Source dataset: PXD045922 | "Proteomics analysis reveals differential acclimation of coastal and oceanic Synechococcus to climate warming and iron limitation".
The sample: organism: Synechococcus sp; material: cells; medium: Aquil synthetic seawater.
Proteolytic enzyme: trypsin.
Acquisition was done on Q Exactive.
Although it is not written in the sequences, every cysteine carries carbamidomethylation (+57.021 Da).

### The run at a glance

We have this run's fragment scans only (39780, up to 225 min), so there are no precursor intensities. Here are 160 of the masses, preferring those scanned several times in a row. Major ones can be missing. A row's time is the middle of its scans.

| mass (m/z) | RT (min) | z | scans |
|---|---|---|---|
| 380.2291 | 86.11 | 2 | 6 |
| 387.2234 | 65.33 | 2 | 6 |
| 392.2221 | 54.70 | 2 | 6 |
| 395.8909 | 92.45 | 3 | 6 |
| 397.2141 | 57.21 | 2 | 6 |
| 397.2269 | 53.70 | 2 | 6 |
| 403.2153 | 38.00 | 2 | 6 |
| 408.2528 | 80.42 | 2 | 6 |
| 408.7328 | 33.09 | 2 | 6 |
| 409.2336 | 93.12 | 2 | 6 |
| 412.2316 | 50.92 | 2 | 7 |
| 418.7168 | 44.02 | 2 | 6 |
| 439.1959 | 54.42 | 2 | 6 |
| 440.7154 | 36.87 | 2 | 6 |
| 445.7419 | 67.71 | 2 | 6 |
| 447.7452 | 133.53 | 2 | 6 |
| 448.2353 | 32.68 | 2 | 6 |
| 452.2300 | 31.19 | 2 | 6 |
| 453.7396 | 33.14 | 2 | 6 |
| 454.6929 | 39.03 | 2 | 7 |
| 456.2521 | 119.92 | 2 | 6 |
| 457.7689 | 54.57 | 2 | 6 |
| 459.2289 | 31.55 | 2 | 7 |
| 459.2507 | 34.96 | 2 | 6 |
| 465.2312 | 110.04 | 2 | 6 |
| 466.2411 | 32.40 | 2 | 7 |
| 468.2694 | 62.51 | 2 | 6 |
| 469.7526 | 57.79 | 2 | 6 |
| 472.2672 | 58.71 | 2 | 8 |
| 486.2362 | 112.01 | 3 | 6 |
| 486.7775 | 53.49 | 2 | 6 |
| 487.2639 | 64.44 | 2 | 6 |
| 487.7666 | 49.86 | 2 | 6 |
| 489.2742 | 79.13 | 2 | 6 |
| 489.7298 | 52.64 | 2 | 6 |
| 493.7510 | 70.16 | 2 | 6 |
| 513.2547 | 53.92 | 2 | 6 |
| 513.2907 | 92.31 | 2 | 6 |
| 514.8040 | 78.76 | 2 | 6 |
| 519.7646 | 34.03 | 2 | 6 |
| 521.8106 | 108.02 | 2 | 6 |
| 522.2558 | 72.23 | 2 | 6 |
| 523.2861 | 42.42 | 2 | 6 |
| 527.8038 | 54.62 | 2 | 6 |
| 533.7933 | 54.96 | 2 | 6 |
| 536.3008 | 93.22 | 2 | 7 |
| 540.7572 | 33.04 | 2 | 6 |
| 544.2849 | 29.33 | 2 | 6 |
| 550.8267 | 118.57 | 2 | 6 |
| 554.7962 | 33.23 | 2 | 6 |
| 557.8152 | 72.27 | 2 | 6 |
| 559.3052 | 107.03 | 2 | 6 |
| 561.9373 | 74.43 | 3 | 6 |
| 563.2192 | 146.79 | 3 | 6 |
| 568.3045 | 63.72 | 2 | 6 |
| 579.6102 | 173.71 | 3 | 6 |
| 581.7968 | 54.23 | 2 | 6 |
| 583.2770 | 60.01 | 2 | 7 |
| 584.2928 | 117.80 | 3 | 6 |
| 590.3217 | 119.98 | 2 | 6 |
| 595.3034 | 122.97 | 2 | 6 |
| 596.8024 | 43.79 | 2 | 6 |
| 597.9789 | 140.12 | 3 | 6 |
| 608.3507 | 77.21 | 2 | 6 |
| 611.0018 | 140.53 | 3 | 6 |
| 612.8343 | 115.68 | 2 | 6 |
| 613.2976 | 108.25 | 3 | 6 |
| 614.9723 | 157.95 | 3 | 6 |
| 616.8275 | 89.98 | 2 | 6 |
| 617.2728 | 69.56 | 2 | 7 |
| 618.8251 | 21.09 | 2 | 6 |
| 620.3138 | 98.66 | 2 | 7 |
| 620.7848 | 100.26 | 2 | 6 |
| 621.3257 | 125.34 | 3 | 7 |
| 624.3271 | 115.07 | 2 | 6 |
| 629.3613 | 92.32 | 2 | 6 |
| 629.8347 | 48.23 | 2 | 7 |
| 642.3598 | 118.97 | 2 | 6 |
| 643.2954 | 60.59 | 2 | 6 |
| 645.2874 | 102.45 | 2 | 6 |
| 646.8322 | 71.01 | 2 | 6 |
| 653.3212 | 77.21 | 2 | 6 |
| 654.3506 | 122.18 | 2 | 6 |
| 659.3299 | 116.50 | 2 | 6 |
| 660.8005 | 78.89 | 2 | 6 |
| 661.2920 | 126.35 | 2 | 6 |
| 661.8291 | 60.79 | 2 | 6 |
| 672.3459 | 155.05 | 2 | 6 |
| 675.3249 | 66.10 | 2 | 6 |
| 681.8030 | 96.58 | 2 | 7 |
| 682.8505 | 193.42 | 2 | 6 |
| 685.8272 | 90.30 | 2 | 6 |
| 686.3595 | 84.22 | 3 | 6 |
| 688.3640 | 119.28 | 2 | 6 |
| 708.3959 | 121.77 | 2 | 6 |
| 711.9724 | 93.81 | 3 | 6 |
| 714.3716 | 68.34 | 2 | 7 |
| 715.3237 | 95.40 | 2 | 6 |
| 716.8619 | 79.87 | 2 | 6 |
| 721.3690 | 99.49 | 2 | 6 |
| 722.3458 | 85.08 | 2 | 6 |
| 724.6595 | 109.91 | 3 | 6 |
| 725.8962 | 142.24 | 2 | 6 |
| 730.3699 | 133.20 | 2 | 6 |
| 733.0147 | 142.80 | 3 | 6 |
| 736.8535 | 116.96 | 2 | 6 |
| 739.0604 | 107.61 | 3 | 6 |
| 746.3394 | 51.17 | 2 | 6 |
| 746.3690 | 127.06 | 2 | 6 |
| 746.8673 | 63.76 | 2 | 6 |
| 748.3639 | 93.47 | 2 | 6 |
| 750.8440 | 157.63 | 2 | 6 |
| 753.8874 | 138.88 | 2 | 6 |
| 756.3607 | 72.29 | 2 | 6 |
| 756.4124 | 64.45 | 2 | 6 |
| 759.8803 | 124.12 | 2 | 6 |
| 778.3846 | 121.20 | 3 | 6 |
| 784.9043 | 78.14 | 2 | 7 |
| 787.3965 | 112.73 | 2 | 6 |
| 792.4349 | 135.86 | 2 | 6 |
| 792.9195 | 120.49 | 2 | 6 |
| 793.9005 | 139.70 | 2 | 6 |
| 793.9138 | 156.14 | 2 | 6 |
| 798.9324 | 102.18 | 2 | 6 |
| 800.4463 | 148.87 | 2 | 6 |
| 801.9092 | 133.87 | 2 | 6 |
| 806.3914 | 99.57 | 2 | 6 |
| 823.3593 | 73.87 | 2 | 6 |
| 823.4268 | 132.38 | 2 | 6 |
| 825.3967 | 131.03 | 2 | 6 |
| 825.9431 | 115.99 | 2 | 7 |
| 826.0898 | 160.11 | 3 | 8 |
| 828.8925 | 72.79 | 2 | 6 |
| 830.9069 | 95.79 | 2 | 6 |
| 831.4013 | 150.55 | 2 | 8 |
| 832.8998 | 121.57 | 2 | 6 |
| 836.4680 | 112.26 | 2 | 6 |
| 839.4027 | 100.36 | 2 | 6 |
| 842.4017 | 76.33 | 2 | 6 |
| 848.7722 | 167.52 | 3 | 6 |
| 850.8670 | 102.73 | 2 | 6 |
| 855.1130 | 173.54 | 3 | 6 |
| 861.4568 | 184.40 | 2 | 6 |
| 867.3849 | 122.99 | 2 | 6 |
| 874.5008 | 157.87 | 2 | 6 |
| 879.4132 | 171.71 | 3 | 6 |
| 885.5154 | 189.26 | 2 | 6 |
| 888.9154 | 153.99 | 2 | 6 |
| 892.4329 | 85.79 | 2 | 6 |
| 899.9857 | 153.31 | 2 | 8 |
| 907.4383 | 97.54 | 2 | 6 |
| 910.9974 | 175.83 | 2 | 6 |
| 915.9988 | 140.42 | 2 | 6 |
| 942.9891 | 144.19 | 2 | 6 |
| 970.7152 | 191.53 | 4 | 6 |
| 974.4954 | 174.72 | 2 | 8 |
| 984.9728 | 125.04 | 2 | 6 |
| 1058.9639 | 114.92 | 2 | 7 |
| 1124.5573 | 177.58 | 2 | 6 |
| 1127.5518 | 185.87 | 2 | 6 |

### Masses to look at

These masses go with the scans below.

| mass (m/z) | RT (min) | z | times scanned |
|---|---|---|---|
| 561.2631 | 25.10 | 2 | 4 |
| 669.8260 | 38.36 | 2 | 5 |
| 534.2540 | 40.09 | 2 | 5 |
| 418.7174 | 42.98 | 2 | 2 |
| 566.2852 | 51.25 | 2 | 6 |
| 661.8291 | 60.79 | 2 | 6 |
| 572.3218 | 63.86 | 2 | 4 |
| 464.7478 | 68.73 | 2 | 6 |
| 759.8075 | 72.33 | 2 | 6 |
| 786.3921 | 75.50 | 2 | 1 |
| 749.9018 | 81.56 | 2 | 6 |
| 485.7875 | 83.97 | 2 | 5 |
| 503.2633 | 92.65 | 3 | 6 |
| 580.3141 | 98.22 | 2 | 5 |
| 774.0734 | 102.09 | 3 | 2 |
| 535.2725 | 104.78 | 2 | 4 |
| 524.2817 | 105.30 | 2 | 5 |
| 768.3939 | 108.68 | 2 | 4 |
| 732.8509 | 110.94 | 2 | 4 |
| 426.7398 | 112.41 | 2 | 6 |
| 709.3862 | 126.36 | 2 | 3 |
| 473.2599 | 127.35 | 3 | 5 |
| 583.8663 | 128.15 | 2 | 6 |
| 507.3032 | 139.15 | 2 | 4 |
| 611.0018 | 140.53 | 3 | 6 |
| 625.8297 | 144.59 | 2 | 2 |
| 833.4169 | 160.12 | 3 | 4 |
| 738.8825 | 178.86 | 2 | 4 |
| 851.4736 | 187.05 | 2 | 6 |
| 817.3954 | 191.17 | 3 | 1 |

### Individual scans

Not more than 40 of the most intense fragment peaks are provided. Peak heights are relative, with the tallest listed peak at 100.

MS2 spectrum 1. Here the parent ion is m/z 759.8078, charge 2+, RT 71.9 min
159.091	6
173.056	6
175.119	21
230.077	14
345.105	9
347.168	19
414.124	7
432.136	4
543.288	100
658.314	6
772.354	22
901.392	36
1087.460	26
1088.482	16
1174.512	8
Peptide matches:
1) DGGDSWENDPVGDR | confident
Peak annotations: y5 = 543.288, y8 = 901.392, y7 = 772.354, y1 = 175.119, y3 = 347.168, b3 = 230.077, b4 = 345.105, y10 = 1174.512, b5-18 = 414.124, immonium W = 159.091, y6 = 658.314, b2 = 173.056, b5 = 432.136

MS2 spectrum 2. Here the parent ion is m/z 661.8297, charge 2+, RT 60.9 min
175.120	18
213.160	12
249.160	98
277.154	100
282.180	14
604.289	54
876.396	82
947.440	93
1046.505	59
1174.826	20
Peptide matches:
1) LYVAGNTPNSMR | probable
Peak annotations: b2 = 277.154, a2 = 249.160, y9 = 947.440, y8 = 876.396, y10 = 1046.505, y5 = 604.289, y1 = 175.120

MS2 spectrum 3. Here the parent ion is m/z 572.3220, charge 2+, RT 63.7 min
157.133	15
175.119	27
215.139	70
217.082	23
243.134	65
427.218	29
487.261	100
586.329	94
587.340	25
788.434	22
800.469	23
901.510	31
Peptide matches:
1) LETTIVPTNR | confident
Peak annotations: y4 = 487.261, y5 = 586.329, a2 = 215.139, b2 = 243.134, y8 = 901.510, b4-18 = 427.218, y1 = 175.119, y7 = 800.469

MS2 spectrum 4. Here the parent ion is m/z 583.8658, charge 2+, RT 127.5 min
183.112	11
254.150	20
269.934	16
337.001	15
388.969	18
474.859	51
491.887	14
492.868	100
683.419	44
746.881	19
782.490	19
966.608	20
Peptide matches:
1) VTALVANLPIR | probable
Peak annotations: y6 = 683.419, b3-18 = 254.150, y9 = 966.608, b8 = 782.490, b2-18 = 183.112

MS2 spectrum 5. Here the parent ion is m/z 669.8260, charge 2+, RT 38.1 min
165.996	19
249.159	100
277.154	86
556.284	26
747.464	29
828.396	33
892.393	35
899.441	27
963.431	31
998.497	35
Relative to scan 2, the neutral mass is about 15.99 Da heavier. Recurring here: scan 2's b2. Shifted by that mass: scan 2's y8 to 892.393, y9 to 963.431.
Peptide matches:
1) LYVAGNTPNSM[+15.9949]R | probable
Peak annotations: a2 = 249.159, b2 = 277.154, y10-64 = 998.497, y8 = 892.393, y8-64 = 828.396, y9 = 963.431, y5-64 = 556.284

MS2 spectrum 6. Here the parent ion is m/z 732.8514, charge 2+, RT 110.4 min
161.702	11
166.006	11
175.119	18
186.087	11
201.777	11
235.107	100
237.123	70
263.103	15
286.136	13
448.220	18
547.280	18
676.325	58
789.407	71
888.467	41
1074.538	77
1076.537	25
Peptide matches:
1) DFQGEVIEVSGER | confident
Peak annotations: a2 = 235.107, y10 = 1074.538, y7 = 789.407, y6 = 676.325, y8 = 888.467, y5 = 547.280, y4 = 448.220, y1 = 175.119, b2 = 263.103, internal-QG = 186.087

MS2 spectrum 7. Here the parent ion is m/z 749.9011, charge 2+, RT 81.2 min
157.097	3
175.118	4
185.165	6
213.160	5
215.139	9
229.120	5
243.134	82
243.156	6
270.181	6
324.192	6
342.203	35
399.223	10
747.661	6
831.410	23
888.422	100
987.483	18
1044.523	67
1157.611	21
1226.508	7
Peptide matches:
1) IEVIGVGGGGSNAVNR | probable
Peak annotations: y10 = 888.422, b2 = 243.134, y12 = 1044.523, b3 = 342.203, y9 = 831.410, y13 = 1157.611, y11 = 987.483, internal-EVIG = 399.223, a2 = 215.139, internal-VIG = 270.181, internal-VI-28 = 185.165, b3-18 = 324.192, internal-EV = 229.120, internal-VI = 213.160, y1 = 175.118, internal-GV = 157.097

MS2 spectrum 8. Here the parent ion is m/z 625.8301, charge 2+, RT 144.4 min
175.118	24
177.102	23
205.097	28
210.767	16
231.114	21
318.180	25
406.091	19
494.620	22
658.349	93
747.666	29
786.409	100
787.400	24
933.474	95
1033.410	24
Peptide matches:
1) GFIFGAPLASDR | probable
Peak annotations: y8 = 786.409, y9 = 933.474, y6 = 658.349, b2 = 205.097, b3 = 318.180, y1 = 175.118, a2 = 177.102

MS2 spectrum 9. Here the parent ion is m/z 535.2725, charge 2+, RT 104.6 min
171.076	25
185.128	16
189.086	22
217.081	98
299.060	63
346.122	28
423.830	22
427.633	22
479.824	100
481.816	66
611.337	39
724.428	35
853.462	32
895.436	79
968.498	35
Peptide matches:
1) TDEILESLK and a sodium ion in place of a proton (+21.982 Da), position not fixed by the fragments | probable
Peak annotations: b2 = 217.081, y5 = 611.337, y8 = 968.498, y6 = 724.428, y7 = 853.462, b3 = 346.122, a2 = 189.086

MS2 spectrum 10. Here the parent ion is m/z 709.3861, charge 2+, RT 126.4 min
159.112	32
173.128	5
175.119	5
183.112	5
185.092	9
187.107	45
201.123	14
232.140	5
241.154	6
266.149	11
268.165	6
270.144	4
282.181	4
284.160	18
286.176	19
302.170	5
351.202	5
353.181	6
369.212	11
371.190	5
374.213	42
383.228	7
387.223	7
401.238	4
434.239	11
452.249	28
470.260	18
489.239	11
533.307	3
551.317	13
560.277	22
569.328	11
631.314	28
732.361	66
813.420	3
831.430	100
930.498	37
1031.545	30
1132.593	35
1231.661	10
Peptide matches:
1) SVVTTVVTAADAAGR | confident
Peak annotations: y9 = 831.430, y8 = 732.361, b2 = 187.107, y4 = 374.213, y10 = 930.498, y12 = 1132.593, a2 = 159.112, y11 = 1031.545, y7 = 631.314, y6 = 560.277, b3 = 286.176, b5-18 = 470.260, internal-VTT-18 = 284.160, internal-VT = 201.123, b6-18 = 569.328, y5 = 489.239, b4-18 = 369.212, y13 = 1231.661, b4 = 387.223, b3-18 = 268.165, internal-VT-28 = 173.128, y2 = 232.140, y1 = 175.119, internal-VTT = 302.170, internal-VT-18 = 183.112, internal-VVTT = 401.238, y9-18 = 813.420

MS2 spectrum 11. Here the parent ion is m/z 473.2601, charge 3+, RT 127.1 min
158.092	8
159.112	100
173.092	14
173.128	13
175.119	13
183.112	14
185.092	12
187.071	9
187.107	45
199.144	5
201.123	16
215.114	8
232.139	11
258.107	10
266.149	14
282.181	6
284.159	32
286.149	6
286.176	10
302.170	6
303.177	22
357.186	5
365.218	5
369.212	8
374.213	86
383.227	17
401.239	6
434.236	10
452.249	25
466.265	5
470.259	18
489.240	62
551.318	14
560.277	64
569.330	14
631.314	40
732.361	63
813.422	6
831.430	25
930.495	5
The same neutral mass as scan 10, at another charge. Recurring here: scan 10's y2, y4, y5, y6, y7, y8, y9 and y10.
Peptide matches:
1) SVVTTVVTAADAAGR | confident
Peak annotations: a2 = 159.112, y4 = 374.213, y6 = 560.277, y8 = 732.361, y5 = 489.240, b2 = 187.107, y7 = 631.314, internal-VTT-18 = 284.159, y9 = 831.430, y3 = 303.177, b5-18 = 470.259, internal-VT = 201.123, b6-18 = 569.330, internal-VT-18 = 183.112, internal-TA = 173.092, internal-VT-28 = 173.128, y1 = 175.119, y2 = 232.139, b3 = 286.176, internal-AAD = 258.107, internal-AD = 187.071, y1-17 = 158.092, b4-18 = 369.212, y2-17 = 215.114, y9-18 = 813.422, internal-VTT = 302.170, y3-17 = 286.149, internal-VVTT = 401.239, internal-VV = 199.144, y4-17 = 357.186, y10 = 930.495

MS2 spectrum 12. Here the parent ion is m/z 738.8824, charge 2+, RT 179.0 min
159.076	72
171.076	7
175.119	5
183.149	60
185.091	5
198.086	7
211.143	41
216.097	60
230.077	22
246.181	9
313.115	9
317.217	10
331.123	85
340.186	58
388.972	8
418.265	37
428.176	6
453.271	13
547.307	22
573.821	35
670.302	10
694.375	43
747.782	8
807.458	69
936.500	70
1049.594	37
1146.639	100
Peptide matches:
1) TGGDPLELFETAVK | likely
2) TGGDPIELFETAVK | unlikely
These differ only by I and L, which have the same mass.
Peak annotations (first sequence): y10 = 1146.639, b4 = 331.123, b2 = 159.076, y8 = 936.500, y7 = 807.458, internal-PL-28 = 183.149, b3 = 216.097, internal-PLE = 340.186, y6 = 694.375, internal-PL = 211.143, y9 = 1049.594, y4 = 418.265, y10^2 = 573.821, internal-GGD = 230.077, y5 = 547.307, internal-PLEL = 453.271, b7 = 670.302, y3 = 317.217, b4-18 = 313.115, y2 = 246.181, b3-18 = 198.086, b5 = 428.176

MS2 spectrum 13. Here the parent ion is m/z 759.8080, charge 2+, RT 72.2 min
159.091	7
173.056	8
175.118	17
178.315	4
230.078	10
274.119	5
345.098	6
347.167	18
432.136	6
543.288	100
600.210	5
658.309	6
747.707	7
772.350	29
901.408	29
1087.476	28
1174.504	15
The same precursor as scan 1 and at about the same time. The peaks in common include that scan's b5, y1, y3, y5, y6, y7, y8 and y10.
Peptide matches:
1) DGGDSWENDPVGDR | confident
Peak annotations: y5 = 543.288, y7 = 772.350, y8 = 901.408, y9 = 1087.476, y3 = 347.167, y1 = 175.118, y10 = 1174.504, b3 = 230.078, b2 = 173.056, immonium W = 159.091, y6 = 658.309, b5 = 432.136, b4 = 345.098, b6-18 = 600.210, internal-SW = 274.119

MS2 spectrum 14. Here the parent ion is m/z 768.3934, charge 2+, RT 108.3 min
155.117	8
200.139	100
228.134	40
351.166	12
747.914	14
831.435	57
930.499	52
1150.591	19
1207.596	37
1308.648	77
Peptide matches:
1) NITGGYVSQALAGER | probable
Peak annotations: a2 = 200.139, y13 = 1308.648, y8 = 831.435, y9 = 930.499, b2 = 228.134, y12 = 1207.596, y11 = 1150.591

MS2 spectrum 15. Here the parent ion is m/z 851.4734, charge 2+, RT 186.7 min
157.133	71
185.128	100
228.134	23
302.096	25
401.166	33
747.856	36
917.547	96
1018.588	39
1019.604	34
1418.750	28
Peptide matches:
1) ALVGEDVTPSVFNLLK | probable
Peak annotations: b2 = 185.128, y8 = 917.547, a2 = 157.133, y9 = 1018.588, internal-VGED = 401.166, y13 = 1418.750, internal-GED = 302.096, internal-NL = 228.134

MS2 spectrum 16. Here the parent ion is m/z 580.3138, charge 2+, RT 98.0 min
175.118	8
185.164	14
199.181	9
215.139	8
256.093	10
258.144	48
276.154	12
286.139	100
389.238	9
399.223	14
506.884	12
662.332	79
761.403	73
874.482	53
Peptide matches:
1) DGLLVGSEIEK | confident
Peak annotations: b3 = 286.139, y6 = 662.332, y7 = 761.403, y8 = 874.482, a3 = 258.144, b4 = 399.223, y2 = 276.154, y3 = 389.238

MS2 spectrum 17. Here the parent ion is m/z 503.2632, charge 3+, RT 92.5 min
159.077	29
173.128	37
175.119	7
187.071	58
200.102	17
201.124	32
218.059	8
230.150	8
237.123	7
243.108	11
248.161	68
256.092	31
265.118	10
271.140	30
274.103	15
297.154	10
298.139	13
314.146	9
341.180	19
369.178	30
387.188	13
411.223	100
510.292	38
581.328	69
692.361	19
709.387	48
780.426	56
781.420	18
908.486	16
Peptide matches:
1) ADSLVNGAAQAVYTK | confident
Peak annotations: y3 = 411.223, y5 = 581.328, y2 = 248.161, b2 = 187.071, y7 = 780.426, y6 = 709.387, y4 = 510.292, internal-SL-28 = 173.128, internal-SL = 201.124, b3-18 = 256.092, internal-VNG = 271.140, b4-18 = 369.178, a2 = 159.077, y6-17 = 692.361, internal-AQ = 200.102, y9 = 908.486, b3 = 274.103, b4 = 387.188, internal-NGA = 243.108, internal-YT = 265.118, internal-NGAA = 314.146, y2-18 = 230.150, internal-YT-28 = 237.123

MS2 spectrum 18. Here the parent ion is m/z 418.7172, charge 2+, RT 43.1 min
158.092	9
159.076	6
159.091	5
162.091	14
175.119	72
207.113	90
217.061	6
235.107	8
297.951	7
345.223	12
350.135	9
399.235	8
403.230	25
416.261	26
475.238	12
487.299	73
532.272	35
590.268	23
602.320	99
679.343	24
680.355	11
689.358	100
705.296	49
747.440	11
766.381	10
Peptide matches:
1) FSDAAGLR | confident
Peak annotations: y7 = 689.358, y6 = 602.320, a2 = 207.113, y5 = 487.299, y1 = 175.119, y4 = 416.261, y3 = 345.223, b3 = 350.135, y1-17 = 158.092, y4-17 = 399.235, b2 = 235.107

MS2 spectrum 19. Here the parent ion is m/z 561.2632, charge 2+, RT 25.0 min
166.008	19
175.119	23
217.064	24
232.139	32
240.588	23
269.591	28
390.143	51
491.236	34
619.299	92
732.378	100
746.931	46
Peptide matches:
1) M[+15.9949]NQIQMQGR | confident
Peak annotations: y6 = 732.378, y5 = 619.299, b3 = 390.143, y4 = 491.236, y2 = 232.139, y1 = 175.119

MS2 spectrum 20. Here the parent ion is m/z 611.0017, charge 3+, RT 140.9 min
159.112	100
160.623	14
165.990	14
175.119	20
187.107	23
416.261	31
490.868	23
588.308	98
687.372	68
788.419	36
Peptide matches:
1) SVSVSNVGTVLTVGDGIAR | probable
Peak annotations: a2 = 159.112, y6 = 588.308, y7 = 687.372, y8 = 788.419, y4 = 416.261, b2 = 187.107, y1 = 175.119

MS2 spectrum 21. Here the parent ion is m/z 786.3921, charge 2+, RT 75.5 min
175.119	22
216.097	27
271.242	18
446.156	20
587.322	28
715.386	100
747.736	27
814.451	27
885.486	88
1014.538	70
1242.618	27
Peptide matches:
1) SQNDLEAVQGNIQR | confident
Peak annotations: y6 = 715.386, y8 = 885.486, y9 = 1014.538, y5 = 587.322, b2 = 216.097, y7 = 814.451, y1 = 175.119

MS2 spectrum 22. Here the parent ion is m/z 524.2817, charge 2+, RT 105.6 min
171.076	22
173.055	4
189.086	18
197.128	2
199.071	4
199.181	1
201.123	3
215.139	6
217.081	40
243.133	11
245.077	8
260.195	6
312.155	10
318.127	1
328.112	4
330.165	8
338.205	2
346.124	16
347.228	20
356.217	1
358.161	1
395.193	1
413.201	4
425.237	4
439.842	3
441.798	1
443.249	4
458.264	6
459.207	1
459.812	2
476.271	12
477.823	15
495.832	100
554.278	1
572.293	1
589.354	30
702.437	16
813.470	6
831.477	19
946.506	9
Compared with scan 9, the neutral mass is about 21.98 Da lighter. Recurring here: that scan's b2 and b3. Moved by the same mass: scan 9's y5 to 589.354, y6 to 702.437, y7 to 831.477, y8 to 946.506.
Peptide matches:
1) TDEILESLK | confident
Peak annotations: b2 = 217.081, y5 = 589.354, y3 = 347.228, y7 = 831.477, a2 = 189.086, y6 = 702.437, b3 = 346.124, y4 = 476.271, internal-EI = 243.133, internal-LES-18 = 312.155, y8 = 946.506, internal-DE = 245.077, internal-LES = 330.165, y4-18 = 458.264, y2 = 260.195, y7-18 = 813.470, internal-EI-28 = 215.139, b2-18 = 199.071, b3-18 = 328.112, internal-ILES = 443.249, internal-SL = 201.123, internal-EIL-18 = 338.205, internal-EIL = 356.217, b4 = 459.207, internal-DEI = 358.161, a3 = 318.127, b5 = 572.293, b5-18 = 554.278

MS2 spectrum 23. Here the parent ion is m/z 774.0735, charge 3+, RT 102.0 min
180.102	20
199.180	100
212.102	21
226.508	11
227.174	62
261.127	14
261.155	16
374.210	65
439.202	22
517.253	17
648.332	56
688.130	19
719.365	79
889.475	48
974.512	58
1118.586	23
Peptide matches: no reliable match

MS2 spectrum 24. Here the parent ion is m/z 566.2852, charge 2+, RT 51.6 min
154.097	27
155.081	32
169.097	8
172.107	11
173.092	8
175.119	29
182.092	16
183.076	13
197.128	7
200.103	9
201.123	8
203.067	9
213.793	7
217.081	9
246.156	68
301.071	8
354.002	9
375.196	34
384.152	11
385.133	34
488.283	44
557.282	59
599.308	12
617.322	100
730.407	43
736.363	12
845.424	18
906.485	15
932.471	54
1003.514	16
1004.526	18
Peptide matches:
1) QASDIEIEAR | confident
Peak annotations: y5 = 617.322, y2 = 246.156, precursor-18^2 = 557.282, y8 = 932.471, y4 = 488.283, y6 = 730.407, b4-17 = 385.133, y3 = 375.196, y1 = 175.119, y7 = 845.424, y9 iso1 = 1004.526, b2-18 = 182.092, y9 = 1003.514, b2-17 = 183.076, y5-18 = 599.308, a2 = 172.107, b4-18 = 384.152, b2 = 200.103, internal-SD = 203.067

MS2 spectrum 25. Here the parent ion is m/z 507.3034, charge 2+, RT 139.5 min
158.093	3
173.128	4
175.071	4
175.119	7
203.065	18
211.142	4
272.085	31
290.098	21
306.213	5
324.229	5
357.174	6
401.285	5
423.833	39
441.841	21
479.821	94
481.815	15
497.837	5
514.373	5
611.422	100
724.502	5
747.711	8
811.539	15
Peptide matches:
1) SDSLPLLLR | confident
Peak annotations: y5 = 611.422, b3-18 = 272.085, b3 = 290.098, b2 = 203.065, y7 = 811.539, y1 = 175.119, y6 = 724.502, y3 = 401.285, y4 = 514.373, internal-LPL = 324.229, y5^2 = 306.213, a2 = 175.071, internal-LP = 211.142, y1-17 = 158.093

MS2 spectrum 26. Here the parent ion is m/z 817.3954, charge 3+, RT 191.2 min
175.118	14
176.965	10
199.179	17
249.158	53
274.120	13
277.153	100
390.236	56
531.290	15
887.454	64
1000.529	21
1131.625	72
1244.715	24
Peptide matches:
1) CLVAGGTGPMDDYLIAGLDEINR | possible
Peak annotations: y8 = 887.454, internal-YLI = 390.236, y9 = 1000.529, y4 = 531.290, y1 = 175.118, b2 = 274.120

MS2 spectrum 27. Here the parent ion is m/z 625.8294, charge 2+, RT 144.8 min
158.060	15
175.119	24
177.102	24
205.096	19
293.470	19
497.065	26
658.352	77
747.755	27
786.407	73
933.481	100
The same precursor as scan 8 and at about the same time. The peaks in common include scan 8's b2, y1, y6, y8 and y9.
Peptide matches:
1) GFIFGAPLASDR | probable
Peak annotations: y9 = 933.481, y6 = 658.352, y8 = 786.407, a2 = 177.102, y1 = 175.119, b2 = 205.096

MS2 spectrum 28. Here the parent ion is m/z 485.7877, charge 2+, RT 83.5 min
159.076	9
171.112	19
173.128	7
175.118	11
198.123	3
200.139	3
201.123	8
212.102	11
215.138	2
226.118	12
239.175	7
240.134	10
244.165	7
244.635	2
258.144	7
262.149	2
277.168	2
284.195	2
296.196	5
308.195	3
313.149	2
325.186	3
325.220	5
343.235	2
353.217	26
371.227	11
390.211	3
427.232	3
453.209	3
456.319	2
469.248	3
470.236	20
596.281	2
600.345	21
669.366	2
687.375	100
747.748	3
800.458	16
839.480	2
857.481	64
Peptide matches:
1) IGISIPQSR | confident
Peak annotations: y6 = 687.375, y8 = 857.481, b4-18 = 353.217, y5 = 600.345, y4-17 = 470.236, b2 = 171.112, y7 = 800.458, internal-PQ = 226.118, b4 = 371.227, y1 = 175.118, internal-GIS-18 = 240.134, internal-IS = 201.123, internal-IS-28 = 173.128, internal-GIS = 258.144, y4-18 = 469.248, y3 = 390.211, internal-PQ-28 = 198.123, b3 = 284.195, a4 = 343.235, y6-18 = 669.366, internal-PQS = 313.149, y2 = 262.149

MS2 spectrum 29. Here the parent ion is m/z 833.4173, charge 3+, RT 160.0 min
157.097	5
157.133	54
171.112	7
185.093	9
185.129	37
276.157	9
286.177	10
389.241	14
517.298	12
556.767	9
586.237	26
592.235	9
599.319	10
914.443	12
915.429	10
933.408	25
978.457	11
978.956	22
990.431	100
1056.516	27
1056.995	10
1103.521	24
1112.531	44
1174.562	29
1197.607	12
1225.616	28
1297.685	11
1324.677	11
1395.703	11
Peptide matches: no peptide assigned

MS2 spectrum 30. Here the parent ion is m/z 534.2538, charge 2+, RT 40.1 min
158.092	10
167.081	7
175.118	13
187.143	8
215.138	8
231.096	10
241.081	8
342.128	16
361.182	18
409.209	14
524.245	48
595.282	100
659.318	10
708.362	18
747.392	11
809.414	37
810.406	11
Peptide matches:
1) EETIAYGER | confident
Peak annotations: y5 = 595.282, y4 = 524.245, y7 = 809.414, y6 = 708.362, y3 = 361.182, b3-18 = 342.128, y1 = 175.118, y1-17 = 158.092, a2 = 231.096, internal-TI-28 = 187.143, b2-18 = 241.081, internal-TI = 215.138

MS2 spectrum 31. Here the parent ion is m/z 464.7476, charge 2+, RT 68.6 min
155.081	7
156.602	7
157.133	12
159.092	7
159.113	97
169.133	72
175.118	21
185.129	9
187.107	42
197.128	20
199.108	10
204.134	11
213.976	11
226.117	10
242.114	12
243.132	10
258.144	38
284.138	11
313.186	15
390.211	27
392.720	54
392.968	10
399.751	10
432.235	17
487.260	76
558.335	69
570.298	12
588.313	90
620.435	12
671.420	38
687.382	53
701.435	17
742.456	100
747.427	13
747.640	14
Peptide matches:
1) SGPVTPWGK | confident
Peak annotations: y5 = 588.313, y4 = 487.260, y7^2 = 392.720, y6 = 687.382, y2-17 = 187.107, y3 = 390.211, y5-18 = 570.298, b3 = 242.114, y2 = 204.134, immonium W = 159.092

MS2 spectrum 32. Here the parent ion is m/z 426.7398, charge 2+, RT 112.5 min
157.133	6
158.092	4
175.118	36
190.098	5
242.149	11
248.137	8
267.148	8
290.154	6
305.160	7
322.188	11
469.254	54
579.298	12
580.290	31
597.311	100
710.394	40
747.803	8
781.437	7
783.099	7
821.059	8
Peptide matches:
1) AAIQFFR | confident
Peak annotations: y4 = 597.311, y3 = 469.254, y5 = 710.394, y1 = 175.118, y4-17 = 580.290, y4-18 = 579.298, internal-IQ = 242.149, y2 = 322.188, y2-17 = 305.160, y6 = 781.437, y1-17 = 158.092

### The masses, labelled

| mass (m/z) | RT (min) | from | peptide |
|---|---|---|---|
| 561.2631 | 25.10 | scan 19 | M[+15.9949]NQIQMQGR |
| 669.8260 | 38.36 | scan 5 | LYVAGNTPNSM[+15.9949]R |
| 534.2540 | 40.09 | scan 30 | EETIAYGER |
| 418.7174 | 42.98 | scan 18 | FSDAAGLR |
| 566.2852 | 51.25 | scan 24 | QASDIEIEAR |
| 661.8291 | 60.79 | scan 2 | LYVAGNTPNSMR |
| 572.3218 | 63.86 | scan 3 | LETTIVPTNR |
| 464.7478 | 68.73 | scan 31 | SGPVTPWGK |
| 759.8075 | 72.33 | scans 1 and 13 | DGGDSWENDPVGDR |
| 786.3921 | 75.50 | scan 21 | SQNDLEAVQGNIQR |
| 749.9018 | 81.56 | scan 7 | IEVIGVGGGGSNAVNR |
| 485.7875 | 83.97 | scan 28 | IGISIPQSR |
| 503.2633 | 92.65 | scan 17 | ADSLVNGAAQAVYTK |
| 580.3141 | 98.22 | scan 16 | DGLLVGSEIEK |
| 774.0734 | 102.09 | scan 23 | not assigned |
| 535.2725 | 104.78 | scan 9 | TDEILESLK with a sodium ion in place of a proton (+21.982 Da) (unlocalised) |
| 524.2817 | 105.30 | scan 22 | TDEILESLK |
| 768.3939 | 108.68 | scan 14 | NITGGYVSQALAGER |
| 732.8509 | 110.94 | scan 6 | DFQGEVIEVSGER |
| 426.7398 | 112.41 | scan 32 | AAIQFFR |
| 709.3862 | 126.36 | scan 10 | SVVTTVVTAADAAGR |
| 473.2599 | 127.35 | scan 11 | SVVTTVVTAADAAGR |
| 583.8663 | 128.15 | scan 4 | VTALVANLPIR |
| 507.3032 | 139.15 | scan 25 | SDSLPLLLR |
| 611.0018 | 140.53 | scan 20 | SVSVSNVGTVLTVGDGIAR |
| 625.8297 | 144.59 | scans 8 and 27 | GFIFGAPLASDR |
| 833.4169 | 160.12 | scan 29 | not assigned |
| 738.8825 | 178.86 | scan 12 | TGGDPLELFETAVK (I or L uncertain) |
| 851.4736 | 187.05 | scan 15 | ALVGEDVTPSVFNLLK |
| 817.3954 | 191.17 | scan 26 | CLVAGGTGPMDDYLIAGLDEINR (uncertain) |